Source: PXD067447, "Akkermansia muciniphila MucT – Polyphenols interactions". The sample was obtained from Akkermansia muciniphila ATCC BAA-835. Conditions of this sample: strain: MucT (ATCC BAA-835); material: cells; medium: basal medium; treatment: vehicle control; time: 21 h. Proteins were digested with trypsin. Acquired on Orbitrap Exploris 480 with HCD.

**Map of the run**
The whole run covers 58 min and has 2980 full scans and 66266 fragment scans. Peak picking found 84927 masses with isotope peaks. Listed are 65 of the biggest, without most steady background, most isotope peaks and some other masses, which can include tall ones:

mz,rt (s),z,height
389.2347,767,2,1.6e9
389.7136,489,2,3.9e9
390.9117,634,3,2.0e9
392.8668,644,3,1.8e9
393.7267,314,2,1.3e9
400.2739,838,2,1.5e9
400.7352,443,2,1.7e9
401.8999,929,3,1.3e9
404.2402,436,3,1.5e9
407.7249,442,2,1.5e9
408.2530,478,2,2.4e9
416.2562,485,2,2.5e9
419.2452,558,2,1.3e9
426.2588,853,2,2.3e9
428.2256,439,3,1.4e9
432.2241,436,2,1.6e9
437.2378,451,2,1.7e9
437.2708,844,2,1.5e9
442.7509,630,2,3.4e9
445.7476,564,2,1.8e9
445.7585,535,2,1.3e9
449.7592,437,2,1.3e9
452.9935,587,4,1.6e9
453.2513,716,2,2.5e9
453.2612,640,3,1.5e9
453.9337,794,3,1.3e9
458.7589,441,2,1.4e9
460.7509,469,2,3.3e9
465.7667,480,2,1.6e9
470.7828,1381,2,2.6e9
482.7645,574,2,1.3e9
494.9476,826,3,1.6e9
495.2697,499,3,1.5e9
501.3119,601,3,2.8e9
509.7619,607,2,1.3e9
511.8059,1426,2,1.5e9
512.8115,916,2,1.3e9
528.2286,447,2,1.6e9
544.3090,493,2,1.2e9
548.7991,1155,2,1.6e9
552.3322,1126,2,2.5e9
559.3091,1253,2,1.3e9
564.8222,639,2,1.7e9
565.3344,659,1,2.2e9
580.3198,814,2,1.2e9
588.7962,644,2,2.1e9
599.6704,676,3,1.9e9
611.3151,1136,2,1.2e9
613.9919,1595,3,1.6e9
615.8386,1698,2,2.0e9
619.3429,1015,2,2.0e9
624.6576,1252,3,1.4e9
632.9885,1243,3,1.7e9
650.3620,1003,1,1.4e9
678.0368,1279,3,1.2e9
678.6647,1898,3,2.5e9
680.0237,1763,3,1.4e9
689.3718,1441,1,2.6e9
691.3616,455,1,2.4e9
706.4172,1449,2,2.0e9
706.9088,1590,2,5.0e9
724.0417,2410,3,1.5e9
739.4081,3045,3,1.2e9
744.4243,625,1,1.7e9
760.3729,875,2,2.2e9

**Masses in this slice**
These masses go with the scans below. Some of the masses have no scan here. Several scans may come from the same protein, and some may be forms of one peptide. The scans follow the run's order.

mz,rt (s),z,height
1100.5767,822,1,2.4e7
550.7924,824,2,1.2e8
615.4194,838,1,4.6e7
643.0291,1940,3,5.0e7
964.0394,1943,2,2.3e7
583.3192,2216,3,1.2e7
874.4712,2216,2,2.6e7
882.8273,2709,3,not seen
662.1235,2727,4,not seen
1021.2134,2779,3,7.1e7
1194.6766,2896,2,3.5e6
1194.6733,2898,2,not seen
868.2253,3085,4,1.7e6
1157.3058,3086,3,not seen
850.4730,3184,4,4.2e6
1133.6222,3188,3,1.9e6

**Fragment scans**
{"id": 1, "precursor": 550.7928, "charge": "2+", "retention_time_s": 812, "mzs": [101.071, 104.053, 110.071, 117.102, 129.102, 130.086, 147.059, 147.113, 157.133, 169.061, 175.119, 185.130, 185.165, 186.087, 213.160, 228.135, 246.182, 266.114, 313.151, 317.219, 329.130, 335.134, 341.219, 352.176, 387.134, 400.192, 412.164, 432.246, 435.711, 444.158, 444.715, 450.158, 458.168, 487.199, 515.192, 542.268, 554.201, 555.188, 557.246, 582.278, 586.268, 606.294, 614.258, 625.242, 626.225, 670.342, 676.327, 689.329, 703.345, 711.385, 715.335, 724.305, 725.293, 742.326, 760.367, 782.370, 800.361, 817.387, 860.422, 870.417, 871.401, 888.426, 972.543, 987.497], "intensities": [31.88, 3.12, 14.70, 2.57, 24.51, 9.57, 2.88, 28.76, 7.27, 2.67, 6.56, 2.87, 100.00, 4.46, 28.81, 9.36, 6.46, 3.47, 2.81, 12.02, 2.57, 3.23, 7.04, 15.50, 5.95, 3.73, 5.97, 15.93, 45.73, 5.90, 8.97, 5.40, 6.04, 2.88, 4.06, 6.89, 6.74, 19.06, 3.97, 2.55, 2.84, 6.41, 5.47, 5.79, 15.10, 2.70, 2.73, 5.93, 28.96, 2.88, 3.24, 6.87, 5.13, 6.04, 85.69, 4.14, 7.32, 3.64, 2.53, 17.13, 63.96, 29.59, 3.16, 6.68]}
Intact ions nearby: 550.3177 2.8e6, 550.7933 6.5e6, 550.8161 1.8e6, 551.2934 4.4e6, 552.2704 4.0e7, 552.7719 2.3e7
Peaks accounted for: 147.113 y1, 246.182 y2, 317.219 y3, 432.246 y4, 606.294 y5, 703.345 y6, 352.176 y6^2+, 760.367 y7, 888.426 y8, 444.715 y8^2+, 987.497 y9, 213.160 b2, 341.219 b3, 129.102 y1-H2O, 130.086 y1-NH3, 870.417 y8-H2O, 871.401 y8-NH3, 435.711 y8-H2O^2+, 185.165 a2, 186.087 QG internal, 228.135 VQ internal, 329.130 GPC[+71.0371] internal, 387.134 PC[+71.0371]D internal, 444.158 GPC[+71.0371]D internal, 458.168 PC[+71.0371]DA internal, 101.071 imm. Q
Assignment: LVQGPC[+71.0371]DAVK (strong)

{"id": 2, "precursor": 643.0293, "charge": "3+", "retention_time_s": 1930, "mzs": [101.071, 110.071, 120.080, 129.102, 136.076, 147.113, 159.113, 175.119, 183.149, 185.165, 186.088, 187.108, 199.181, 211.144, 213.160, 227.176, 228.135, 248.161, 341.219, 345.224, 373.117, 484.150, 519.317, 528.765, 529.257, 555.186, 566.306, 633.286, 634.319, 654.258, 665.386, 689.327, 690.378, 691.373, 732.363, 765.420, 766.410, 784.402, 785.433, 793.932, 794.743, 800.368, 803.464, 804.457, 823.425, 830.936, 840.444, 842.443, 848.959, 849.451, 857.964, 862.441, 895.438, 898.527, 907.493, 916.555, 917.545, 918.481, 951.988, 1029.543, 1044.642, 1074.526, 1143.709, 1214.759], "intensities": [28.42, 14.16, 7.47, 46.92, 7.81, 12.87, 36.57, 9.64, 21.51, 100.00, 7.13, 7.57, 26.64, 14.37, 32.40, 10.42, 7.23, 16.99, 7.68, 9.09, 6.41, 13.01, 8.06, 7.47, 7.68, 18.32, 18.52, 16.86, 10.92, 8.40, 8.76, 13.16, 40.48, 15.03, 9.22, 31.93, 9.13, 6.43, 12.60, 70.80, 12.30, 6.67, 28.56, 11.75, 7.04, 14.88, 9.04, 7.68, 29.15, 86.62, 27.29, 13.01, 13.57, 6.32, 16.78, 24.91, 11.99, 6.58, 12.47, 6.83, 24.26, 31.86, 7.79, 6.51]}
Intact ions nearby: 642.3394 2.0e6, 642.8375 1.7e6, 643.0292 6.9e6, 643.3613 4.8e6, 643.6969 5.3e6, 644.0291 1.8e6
Relative to scan 1, this peptide measures about 826.50 Da heavier. Shared peaks include that scan's b2, b3 and y1. Moved by the same mass, divided by the ion's charge: that scan's y3 to 1143.709 (y11 here), y6^2+ to 765.420 (y15^2+ here), y8^2+ to 857.964 (y17^2+ here).
Peaks accounted for: 147.113 y1, 248.161 y2, 519.317 y5, 690.378 y7, 803.464 y8, 916.555 y9, 1044.642 y10, 1143.709 y11, 1214.759 y12, 665.386 y13^2+, 765.420 y15^2+, 793.932 y16^2+, 857.964 y17^2+, 907.493 y18^2+, 213.160 b2, 341.219 b3, 129.102 y1-H2O, 898.527 y9-H2O, 848.959 y17-H2O^2+, 849.451 y17-NH3^2+, 185.165 a2, 186.088 QG internal, 199.181 LL-CO internal, 227.176 LL internal, 228.135 VQ internal, 373.117 GPCD internal, 101.071 imm. Q
Assignment: LVQGPCDAVKLLGNGTLTK (very strong)

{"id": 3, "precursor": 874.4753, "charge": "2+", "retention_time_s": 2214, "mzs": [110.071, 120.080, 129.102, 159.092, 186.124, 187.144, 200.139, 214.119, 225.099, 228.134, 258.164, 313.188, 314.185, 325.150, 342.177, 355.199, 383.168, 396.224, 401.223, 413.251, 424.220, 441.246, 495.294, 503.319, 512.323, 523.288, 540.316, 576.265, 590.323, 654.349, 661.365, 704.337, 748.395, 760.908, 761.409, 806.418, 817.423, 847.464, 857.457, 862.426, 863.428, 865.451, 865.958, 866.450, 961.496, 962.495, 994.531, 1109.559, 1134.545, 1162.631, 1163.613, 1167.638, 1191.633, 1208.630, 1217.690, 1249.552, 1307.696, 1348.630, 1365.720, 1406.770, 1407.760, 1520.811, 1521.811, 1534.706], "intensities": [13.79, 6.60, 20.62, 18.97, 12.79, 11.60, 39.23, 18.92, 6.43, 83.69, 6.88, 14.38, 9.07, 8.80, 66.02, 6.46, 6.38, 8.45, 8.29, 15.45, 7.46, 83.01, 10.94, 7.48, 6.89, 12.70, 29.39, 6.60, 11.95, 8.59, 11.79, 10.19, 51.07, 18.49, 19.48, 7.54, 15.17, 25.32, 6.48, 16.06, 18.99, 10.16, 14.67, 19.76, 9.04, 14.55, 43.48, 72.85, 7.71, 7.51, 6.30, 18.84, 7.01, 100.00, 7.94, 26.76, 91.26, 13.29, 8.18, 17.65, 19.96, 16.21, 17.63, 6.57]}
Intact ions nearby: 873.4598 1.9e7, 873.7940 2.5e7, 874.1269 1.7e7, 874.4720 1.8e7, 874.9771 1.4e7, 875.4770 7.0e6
Peaks accounted for: 590.323 y5, 661.365 y6, 748.395 y7, 847.464 y8, 994.531 y9, 1109.559 y10, 1208.630 y11, 1307.696 y12, 654.349 y12^2+, 1406.770 y13, 1520.811 y14, 760.908 y14^2+, 228.134 b2, 342.177 b3, 441.246 b4, 540.316 b5, 129.102 y1-H2O, 325.150 b3-NH3, 424.220 b4-NH3, 523.288 b5-NH3, 200.139 a2, 314.185 a3, 413.251 a4, 512.323 a5, 865.958 precursor-NH3^2+, 186.124 NV-CO internal, 214.119 NV internal, 313.188 NVV internal, 120.080 imm. F, 761.409 y14^2+ 13C, 1521.811 y14 13C
Assignment: NLNVVVDFVSASAREK (very strong)

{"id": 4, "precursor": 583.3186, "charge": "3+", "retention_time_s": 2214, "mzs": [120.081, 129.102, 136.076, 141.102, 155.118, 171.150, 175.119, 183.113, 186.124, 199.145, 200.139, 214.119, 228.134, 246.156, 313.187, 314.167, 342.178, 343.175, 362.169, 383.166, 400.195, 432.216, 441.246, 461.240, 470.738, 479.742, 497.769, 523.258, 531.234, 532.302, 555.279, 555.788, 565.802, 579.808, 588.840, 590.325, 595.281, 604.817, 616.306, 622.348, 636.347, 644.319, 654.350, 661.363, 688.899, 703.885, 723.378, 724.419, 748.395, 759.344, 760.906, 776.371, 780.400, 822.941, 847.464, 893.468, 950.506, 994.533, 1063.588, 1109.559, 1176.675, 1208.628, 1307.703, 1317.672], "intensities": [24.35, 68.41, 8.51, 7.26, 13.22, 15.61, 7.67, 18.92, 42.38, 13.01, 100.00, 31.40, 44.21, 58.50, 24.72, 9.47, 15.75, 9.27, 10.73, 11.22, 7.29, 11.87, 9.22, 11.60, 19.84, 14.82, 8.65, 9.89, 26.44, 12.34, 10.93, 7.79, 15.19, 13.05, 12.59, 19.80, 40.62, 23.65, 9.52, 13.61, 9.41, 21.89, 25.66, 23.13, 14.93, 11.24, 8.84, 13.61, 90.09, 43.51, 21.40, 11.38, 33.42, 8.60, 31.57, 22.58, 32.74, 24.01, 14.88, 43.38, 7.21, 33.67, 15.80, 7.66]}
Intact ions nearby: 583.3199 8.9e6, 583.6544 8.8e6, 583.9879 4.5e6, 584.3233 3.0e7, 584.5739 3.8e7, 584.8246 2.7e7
Same neutral mass as scan 3, in a different charge state and at about the same time. The peaks in common include scan 3's y7, y8, y9, y10, y11, y12, y12^2+ and y14^2+.
Peaks accounted for: 590.325 y5, 661.363 y6, 748.395 y7, 847.464 y8, 994.533 y9, 497.769 y9^2+, 1109.559 y10, 555.279 y10^2+, 1208.628 y11, 604.817 y11^2+, 1307.703 y12, 654.350 y12^2+, 703.885 y13^2+, 760.906 y14^2+, 228.134 b2, 342.178 b3, 441.246 b4, 129.102 y1-H2O, 200.139 a2, 171.150 VV-CO internal, 186.124 NV-CO internal, 199.145 VV internal, 214.119 NV internal, 313.187 NVV internal, 362.169 VDF internal, 461.240 VVDF internal, 120.081 imm. F
Assignment: NLNVVVDFVSASAREK (very strong)

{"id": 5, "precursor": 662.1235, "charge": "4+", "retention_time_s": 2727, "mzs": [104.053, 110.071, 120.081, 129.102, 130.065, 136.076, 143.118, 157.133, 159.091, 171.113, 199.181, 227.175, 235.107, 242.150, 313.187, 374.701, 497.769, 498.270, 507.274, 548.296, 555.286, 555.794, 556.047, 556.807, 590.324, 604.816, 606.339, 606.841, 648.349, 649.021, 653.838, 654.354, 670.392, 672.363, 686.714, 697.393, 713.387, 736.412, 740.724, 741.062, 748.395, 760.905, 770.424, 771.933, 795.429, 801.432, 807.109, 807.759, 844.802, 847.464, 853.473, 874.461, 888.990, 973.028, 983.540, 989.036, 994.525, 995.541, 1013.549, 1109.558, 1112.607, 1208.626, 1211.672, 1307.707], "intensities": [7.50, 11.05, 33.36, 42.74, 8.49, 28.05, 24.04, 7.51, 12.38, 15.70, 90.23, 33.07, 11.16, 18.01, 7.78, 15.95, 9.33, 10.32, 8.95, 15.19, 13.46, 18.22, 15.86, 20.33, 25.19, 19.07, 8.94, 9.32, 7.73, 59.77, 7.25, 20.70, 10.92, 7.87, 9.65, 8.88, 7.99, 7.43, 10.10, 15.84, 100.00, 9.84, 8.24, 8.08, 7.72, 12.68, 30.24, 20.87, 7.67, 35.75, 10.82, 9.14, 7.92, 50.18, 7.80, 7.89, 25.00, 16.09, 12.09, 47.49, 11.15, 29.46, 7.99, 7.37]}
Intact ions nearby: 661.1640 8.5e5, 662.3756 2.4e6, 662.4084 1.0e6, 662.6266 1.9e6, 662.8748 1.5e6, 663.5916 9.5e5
Against scan 3, the neutral mass is about 897.53 Da heavier. Recurring here: scan 3's y7, y8, y9, y10, y11, y12, y12^2+ and y14^2+.
Peaks accounted for: 590.324 y5, 748.395 y7, 374.701 y7^2+, 847.464 y8, 994.525 y9, 497.769 y9^2+, 1109.558 y10, 555.286 y10^2+, 1208.626 y11, 604.816 y11^2+, 1307.707 y12, 654.354 y12^2+, 760.905 y14^2+, 874.461 y16^2+, 989.036 y18^2+, 697.393 y19^3+, 807.109 y23^3+, 844.802 y24^3+, 227.175 b2, 129.102 y1-H2O, 995.541 b10-NH3, 199.181 a2, 143.118 LG-CO internal, 171.113 LG internal, 313.187 NVV internal, 120.081 imm. F, 498.270 y9^2+ 13C
Assignment: LLGNGTLTKNLNVVVDFVSASAREK (very strong)

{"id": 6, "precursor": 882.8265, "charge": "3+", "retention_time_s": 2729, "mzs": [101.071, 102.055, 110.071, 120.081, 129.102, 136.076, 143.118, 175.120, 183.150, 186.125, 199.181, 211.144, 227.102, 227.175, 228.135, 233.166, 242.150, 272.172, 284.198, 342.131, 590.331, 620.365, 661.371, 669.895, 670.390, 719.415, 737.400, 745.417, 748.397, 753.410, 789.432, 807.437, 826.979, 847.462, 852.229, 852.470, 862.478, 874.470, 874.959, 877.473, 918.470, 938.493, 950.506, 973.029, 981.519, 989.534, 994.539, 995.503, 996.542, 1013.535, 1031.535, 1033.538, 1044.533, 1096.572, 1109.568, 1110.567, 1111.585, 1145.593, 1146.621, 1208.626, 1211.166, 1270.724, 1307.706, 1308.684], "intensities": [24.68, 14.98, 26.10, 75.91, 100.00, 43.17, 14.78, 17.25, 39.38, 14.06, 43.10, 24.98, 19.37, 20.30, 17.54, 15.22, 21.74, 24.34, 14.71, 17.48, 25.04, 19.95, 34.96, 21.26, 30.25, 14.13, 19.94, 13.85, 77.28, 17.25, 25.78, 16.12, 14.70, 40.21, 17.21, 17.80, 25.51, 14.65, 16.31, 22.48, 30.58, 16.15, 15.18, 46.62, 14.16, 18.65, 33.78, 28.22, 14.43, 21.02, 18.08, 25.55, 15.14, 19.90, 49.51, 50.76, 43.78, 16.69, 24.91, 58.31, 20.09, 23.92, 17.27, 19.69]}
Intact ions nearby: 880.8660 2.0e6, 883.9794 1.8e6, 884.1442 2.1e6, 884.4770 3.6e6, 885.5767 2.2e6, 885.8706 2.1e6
Peaks accounted for: 590.331 y5, 661.371 y6, 748.397 y7, 847.462 y8, 994.539 y9, 1109.568 y10, 1208.626 y11, 1307.706 y12, 874.470 y16^2+, 227.175 b2, 284.198 b3, 620.365 b12^2+, 669.895 b13^2+, 719.415 b14^2+, 129.102 y1-H2O, 753.410 b8-NH3, 199.181 a2, 102.055 imm. E, 120.081 imm. F, 1110.567 y10 13C
Assignment: LLGNGTLTKNLNVVVDFVSASAREK with an M+1 precursor (moderate); else LLGNGTLTKN[+0.9840]LNVVVDFVSASAREK (very weak); else LLGNGTLTKNLN[+0.9840]VVVDFVSASAREK (very weak)
Either deamidation, or the instrument picked a heavier isotope.

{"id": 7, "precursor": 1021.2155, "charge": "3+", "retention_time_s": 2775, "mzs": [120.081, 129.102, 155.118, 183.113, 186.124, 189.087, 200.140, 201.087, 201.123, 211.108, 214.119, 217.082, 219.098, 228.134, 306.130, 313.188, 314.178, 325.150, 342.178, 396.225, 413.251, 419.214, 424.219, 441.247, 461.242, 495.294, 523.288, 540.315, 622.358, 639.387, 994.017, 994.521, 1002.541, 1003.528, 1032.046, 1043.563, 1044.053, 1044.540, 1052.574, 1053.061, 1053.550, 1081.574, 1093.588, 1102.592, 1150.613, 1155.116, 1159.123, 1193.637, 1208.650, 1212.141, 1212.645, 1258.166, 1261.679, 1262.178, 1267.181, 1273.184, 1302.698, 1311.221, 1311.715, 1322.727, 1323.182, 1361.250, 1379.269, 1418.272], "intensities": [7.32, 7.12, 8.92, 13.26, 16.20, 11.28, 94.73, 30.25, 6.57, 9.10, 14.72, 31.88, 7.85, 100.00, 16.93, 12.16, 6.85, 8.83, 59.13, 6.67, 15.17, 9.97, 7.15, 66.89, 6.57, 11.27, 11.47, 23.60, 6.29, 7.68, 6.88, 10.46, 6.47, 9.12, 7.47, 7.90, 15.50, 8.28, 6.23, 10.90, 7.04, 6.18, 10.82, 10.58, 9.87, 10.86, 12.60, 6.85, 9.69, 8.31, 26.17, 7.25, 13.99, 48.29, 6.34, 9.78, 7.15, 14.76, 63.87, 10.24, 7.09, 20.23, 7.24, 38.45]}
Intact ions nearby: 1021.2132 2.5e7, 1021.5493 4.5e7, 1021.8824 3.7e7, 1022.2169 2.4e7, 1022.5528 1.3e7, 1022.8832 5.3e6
Against scan 3, this peptide measures about 1313.69 Da heavier. Recurring here: scan 3's b2, b3, b4 and b5.
Peaks accounted for: 219.098 y2, 306.130 y3, 419.214 y4, 228.134 b2, 342.178 b3, 441.247 b4, 540.315 b5, 639.387 b6, 1093.588 b21^2+, 201.087 y2-H2O, 211.108 b2-NH3, 325.150 b3-NH3, 424.219 b4-NH3, 523.288 b5-NH3, 622.358 b6-NH3, 200.140 a2, 413.251 a4, 183.113 VT-H2O internal, 186.124 NV-CO internal, 189.087 SE-CO internal, 201.123 VT internal, 214.119 NV internal, 217.082 SE internal, 313.188 NVV internal, 461.242 VVDF internal, 120.081 imm. F
Assignment: NLNVVVDFVSASAREKVTQAGGTVTVLSEA (strong)

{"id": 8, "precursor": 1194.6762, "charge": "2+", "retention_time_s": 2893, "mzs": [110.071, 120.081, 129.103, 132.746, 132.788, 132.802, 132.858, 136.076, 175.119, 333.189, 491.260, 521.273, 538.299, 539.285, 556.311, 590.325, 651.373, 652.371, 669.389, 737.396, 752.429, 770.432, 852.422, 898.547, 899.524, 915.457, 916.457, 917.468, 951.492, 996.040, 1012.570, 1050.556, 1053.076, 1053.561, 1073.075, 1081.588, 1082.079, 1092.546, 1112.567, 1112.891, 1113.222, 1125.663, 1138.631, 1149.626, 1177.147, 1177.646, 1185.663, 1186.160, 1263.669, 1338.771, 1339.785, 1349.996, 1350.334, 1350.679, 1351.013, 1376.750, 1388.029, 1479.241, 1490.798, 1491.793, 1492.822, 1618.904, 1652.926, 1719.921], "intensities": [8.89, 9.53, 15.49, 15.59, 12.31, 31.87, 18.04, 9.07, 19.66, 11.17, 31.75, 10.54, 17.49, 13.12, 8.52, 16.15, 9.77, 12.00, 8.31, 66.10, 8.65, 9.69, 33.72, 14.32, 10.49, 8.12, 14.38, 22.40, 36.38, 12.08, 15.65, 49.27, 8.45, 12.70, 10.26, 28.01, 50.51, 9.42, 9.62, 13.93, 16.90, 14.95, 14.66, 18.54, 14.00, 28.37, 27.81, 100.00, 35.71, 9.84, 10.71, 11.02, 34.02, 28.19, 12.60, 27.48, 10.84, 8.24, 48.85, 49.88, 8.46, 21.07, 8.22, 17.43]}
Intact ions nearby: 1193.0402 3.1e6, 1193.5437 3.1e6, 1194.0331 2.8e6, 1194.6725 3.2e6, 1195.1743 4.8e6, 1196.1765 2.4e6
Against scan 5, this peptide measures about 257.13 Da lighter. Moved by the same mass: that scan's y5 to 333.189 (y3 here), y7 to 491.260 (y5 here), y8 to 590.325 (y6 here), y9 to 737.396 (y7 here), y10 to 852.422 (y8 here).
Peaks accounted for: 175.119 y1, 333.189 y3, 491.260 y5, 590.325 y6, 737.396 y7, 852.422 y8, 951.492 y9, 1050.556 y10, 1149.626 y11, 1263.669 y12, 1376.750 y13, 1490.798 y14, 1618.904 y15, 1719.921 y16, 996.040 y19^2+, 1053.076 y20^2+, 1081.588 y21^2+, 556.311 b6, 669.389 b7, 770.432 b8, 898.547 b9, 1012.570 b10, 1125.663 b11, 1338.771 b13, 1073.075 y21-NH3^2+, 538.299 b6-H2O, 539.285 b6-NH3, 651.373 b7-H2O, 652.371 b7-NH3, 752.429 b8-H2O, 1185.663 precursor-H2O^2+, 1186.160 precursor-NH3^2+, 120.081 imm. F, 1339.785 b13 13C, 1491.793 y14 13C
Assignment: LLGNGTLTKNLNVVVDFVSASAR (strong)

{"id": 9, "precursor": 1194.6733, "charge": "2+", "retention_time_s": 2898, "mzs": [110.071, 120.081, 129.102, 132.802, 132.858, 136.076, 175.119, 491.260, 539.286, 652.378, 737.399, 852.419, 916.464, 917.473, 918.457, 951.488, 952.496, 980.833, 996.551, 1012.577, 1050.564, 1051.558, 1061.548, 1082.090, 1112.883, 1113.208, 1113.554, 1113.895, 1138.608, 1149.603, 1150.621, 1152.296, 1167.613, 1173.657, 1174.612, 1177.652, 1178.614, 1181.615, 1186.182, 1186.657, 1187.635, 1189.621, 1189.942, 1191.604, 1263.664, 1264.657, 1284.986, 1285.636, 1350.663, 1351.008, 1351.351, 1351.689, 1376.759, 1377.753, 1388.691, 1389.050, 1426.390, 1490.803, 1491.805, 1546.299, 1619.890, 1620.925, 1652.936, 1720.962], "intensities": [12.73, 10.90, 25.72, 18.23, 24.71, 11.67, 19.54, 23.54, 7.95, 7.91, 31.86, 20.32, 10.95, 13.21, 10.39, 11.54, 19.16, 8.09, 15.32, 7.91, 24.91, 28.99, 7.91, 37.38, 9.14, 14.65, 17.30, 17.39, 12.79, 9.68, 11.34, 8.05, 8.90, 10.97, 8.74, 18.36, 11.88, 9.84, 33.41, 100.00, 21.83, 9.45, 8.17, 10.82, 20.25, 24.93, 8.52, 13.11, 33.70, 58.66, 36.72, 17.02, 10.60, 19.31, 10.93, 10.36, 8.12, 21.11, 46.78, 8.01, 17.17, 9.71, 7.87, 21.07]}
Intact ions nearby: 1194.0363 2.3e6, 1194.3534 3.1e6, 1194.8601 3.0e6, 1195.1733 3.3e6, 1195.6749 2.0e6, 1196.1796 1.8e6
The same precursor as scan 8 and at about the same time. Recurring here: scan 8's y7, y8, y9, y10, y11, y12, y13 and y14.
Peaks accounted for: 175.119 y1, 491.260 y5, 737.399 y7, 852.419 y8, 951.488 y9, 1050.564 y10, 1149.603 y11, 1263.664 y12, 1376.759 y13, 1490.803 y14, 1012.577 b10, 539.286 b6-NH3, 652.378 b7-NH3, 120.081 imm. F, 1051.558 y10 13C, 1264.657 y12 13C
Assignment: LLGNGTLTKNLNVVVDFVSASAR (strong)

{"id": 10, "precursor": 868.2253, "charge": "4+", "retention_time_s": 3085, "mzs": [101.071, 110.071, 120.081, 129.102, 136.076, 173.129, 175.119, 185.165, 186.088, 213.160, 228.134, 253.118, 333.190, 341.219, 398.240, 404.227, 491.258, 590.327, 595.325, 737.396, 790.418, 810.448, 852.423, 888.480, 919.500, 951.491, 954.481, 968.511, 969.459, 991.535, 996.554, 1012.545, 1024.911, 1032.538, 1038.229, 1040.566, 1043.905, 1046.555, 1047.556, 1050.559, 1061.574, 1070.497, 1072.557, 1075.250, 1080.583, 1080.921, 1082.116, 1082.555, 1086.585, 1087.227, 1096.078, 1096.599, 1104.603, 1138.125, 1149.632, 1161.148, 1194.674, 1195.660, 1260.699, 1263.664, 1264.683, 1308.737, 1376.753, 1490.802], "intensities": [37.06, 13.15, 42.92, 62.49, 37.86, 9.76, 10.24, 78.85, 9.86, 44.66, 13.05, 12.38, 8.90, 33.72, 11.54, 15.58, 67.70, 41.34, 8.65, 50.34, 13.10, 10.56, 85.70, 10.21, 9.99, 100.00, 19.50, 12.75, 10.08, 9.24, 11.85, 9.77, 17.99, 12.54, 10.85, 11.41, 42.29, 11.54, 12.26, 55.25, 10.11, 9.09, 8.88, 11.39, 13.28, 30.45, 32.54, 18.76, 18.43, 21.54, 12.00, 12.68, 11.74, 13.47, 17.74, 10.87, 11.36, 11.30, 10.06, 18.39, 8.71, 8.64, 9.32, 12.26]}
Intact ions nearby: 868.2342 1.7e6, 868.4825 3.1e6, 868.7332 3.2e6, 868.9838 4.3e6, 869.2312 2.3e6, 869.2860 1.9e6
Compared with scan 8, the neutral mass is about 1081.53 Da heavier. Shared peaks include that scan's y7, y8, y9, y10, y11, y12, y13 and y14.
Peaks accounted for: 175.119 y1, 333.190 y3, 404.227 y4, 491.258 y5, 590.327 y6, 737.396 y7, 852.423 y8, 951.491 y9, 1050.559 y10, 1149.632 y11, 1263.664 y12, 1376.753 y13, 1490.802 y14, 1138.125 y22^2+, 1194.674 y23^2+, 1043.905 y30^3+, 1086.585 y31^3+, 213.160 b2, 341.219 b3, 398.240 b4, 954.481 b9, 1082.555 b10, 1195.660 b11, 1308.737 b12, 1161.148 b22^2+, 1032.538 y10-H2O, 185.165 a2, 186.088 QG internal, 228.134 VQ internal, 101.071 imm. Q, 120.081 imm. F
Assignment: LVQGPC[+71.0371]DAVKLLGNGTLTKNLNVVVDFVSASAR (moderate)

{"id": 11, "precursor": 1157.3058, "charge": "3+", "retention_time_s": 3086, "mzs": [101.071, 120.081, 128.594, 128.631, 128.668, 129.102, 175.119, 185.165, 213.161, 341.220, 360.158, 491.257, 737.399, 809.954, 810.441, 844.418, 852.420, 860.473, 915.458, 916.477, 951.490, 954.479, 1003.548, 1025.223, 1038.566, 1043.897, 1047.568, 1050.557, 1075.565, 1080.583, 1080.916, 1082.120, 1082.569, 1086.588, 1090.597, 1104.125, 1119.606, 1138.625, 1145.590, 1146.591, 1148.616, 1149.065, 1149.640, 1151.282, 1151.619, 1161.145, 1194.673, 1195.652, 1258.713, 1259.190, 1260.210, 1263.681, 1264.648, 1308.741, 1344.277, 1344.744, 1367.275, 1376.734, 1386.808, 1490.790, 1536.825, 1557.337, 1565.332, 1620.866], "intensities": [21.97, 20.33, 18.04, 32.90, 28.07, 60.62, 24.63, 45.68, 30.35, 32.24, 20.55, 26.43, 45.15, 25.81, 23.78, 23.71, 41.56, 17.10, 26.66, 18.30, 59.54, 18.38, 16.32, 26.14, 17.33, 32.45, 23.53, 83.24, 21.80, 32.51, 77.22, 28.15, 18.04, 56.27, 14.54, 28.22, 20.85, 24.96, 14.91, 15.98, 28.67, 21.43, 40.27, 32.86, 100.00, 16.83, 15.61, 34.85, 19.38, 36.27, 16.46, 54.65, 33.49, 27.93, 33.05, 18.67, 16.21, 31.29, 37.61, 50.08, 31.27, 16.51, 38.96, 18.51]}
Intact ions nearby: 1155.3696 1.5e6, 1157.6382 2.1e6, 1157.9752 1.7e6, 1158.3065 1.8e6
Compared with scan 8, this peptide measures about 1081.56 Da heavier. The peaks in common include scan 8's y7, y8, y9, y10, y11, y12, y13 and y14.
Peaks accounted for: 175.119 y1, 491.257 y5, 737.399 y7, 852.420 y8, 951.490 y9, 1050.557 y10, 1149.640 y11, 1263.681 y12, 1376.734 y13, 1490.790 y14, 809.954 y15^2+, 860.473 y16^2+, 1194.673 y23^2+, 1258.713 y24^2+, 1565.332 y30^2+, 1043.897 y30^3+, 1086.588 y31^3+, 1119.606 y32^3+, 213.161 b2, 341.220 b3, 954.479 b9, 1082.569 b10, 1195.652 b11, 1308.741 b12, 1536.825 b15, 1047.568 b20^2+, 1104.125 b21^2+, 1161.145 b22^2+, 1260.210 b24^2+, 1367.275 b26^2+, 1620.866 b16-NH3, 810.441 b16-H2O^2+, 1038.566 b20-H2O^2+, 185.165 a2, 1151.282 precursor-H2O^3+, 1151.619 precursor-NH3^3+, 101.071 imm. Q, 120.081 imm. F
Assignment: LVQGPC[+71.0371]DAVKLLGNGTLTKNLNVVVDFVSASAR (moderate)

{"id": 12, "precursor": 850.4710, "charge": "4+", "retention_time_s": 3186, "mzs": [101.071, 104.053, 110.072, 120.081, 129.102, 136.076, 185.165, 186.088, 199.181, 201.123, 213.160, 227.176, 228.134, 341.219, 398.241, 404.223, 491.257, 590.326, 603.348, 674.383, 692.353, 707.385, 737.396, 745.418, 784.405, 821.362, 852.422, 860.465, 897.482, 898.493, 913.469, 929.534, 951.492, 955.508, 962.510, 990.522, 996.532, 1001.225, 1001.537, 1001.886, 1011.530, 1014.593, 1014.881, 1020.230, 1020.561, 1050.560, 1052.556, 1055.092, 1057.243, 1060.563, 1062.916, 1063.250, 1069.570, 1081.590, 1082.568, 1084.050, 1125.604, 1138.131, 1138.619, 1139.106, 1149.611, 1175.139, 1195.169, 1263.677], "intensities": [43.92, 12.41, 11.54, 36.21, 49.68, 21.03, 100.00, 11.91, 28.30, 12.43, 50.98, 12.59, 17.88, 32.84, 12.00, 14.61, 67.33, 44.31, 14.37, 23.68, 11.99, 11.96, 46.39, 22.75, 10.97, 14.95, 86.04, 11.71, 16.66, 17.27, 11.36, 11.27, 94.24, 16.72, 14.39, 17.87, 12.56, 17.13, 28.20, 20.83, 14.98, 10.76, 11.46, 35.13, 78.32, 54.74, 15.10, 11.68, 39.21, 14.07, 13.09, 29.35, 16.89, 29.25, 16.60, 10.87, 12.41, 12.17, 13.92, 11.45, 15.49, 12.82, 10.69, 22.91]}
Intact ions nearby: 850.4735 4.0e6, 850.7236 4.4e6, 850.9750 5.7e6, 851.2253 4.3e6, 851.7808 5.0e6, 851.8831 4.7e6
Against scan 8, the neutral mass is about 1010.52 Da heavier. The peaks in common include that scan's y6, y7, y8, y9, y10, y11, y12 and y21^2+.
Peaks accounted for: 404.223 y4, 491.257 y5, 590.326 y6, 737.396 y7, 852.422 y8, 951.492 y9, 1050.560 y10, 1149.611 y11, 1263.677 y12, 860.465 y16^2+, 1081.590 y21^2+, 1138.131 y22^2+, 1001.225 y29^3+, 1020.230 y30^3+, 1062.916 y31^3+, 213.160 b2, 341.219 b3, 398.241 b4, 1011.530 b10, 1125.604 b22^2+, 1175.139 b23^2+, 185.165 a2, 186.088 QG internal, 199.181 LL-CO internal, 227.176 LL internal, 228.134 VQ internal, 101.071 imm. Q, 120.081 imm. F, 1020.561 y30^3+ 13C, 1063.250 y31^3+ 13C
Assignment: LVQGPCDAVKLLGNGTLTKNLNVVVDFVSASAR (very strong)

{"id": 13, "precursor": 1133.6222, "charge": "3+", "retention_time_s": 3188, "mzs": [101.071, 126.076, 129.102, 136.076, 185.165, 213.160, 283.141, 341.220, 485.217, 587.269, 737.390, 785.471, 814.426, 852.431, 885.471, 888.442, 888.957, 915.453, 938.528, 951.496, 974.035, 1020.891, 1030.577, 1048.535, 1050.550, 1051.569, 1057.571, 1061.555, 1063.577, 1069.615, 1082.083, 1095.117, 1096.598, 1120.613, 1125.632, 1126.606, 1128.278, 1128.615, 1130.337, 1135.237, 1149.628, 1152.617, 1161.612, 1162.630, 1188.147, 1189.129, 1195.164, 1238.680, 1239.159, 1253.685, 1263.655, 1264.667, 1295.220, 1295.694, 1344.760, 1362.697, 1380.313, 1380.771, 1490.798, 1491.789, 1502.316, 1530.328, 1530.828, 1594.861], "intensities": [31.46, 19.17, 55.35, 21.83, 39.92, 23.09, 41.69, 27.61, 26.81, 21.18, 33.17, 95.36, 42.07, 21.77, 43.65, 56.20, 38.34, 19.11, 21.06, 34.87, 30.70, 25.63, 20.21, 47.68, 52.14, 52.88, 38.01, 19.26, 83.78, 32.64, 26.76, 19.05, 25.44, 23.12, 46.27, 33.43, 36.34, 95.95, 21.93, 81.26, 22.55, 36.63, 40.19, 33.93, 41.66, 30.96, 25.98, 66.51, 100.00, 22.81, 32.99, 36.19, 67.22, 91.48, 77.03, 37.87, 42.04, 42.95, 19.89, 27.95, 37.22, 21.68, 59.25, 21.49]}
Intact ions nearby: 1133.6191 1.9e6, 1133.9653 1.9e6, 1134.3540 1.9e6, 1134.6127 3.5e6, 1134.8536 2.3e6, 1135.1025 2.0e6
Same neutral mass as scan 12, at another charge and at about the same time. The peaks in common include scan 12's b2, b3, y7, y8, y9, y10, y11 and y12.
Peaks accounted for: 737.390 y7, 852.431 y8, 951.496 y9, 1050.550 y10, 1149.628 y11, 1263.655 y12, 1490.798 y14, 213.160 b2, 341.220 b3, 1125.632 b22^2+, 185.165 a2, 101.071 imm. Q, 1264.667 y12 13C, 1491.789 y14 13C
Assignment: LVQGPCDAVKLLGNGTLTKNLNVVVDFVSASAR (strong)

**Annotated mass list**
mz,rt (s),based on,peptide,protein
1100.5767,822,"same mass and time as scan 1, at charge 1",LVQGPC[+71.0371]DAVK,rplO
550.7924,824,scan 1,LVQGPC[+71.0371]DAVK,rplO
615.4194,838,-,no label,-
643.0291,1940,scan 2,LVQGPCDAVKLLGNGTLTK,rplO
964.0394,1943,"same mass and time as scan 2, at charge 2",LVQGPCDAVKLLGNGTLTK,rplO
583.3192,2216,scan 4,NLNVVVDFVSASAREK,rplO
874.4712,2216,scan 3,NLNVVVDFVSASAREK,rplO
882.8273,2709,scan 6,LLGNGTLTKNLNVVVDFVSASAREK with an M+1 precursor (uncertain),rplO
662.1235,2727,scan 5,LLGNGTLTKNLNVVVDFVSASAREK,rplO
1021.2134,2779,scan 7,NLNVVVDFVSASAREKVTQAGGTVTVLSEA,rplO
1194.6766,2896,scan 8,LLGNGTLTKNLNVVVDFVSASAR,rplO
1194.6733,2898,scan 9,LLGNGTLTKNLNVVVDFVSASAR,rplO
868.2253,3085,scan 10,LVQGPC[+71.0371]DAVKLLGNGTLTKNLNVVVDFVSASAR (uncertain),"rplO, if the peptide is right"
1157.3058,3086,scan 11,LVQGPC[+71.0371]DAVKLLGNGTLTKNLNVVVDFVSASAR (uncertain),"rplO, if the peptide is right"
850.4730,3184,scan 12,LVQGPCDAVKLLGNGTLTKNLNVVVDFVSASAR,rplO
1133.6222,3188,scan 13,LVQGPCDAVKLLGNGTLTKNLNVVVDFVSASAR,rplO

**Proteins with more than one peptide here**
- Scans 1, 2, 3, 4, 5, 6, 7, 8, 9, 12 and 13: 7 peptides of Large ribosomal subunit protein uL15 (rplO, B2UQM8). These scans cover residues 104-152 of its 152 residues. Scans 10 and 11 may belong here too.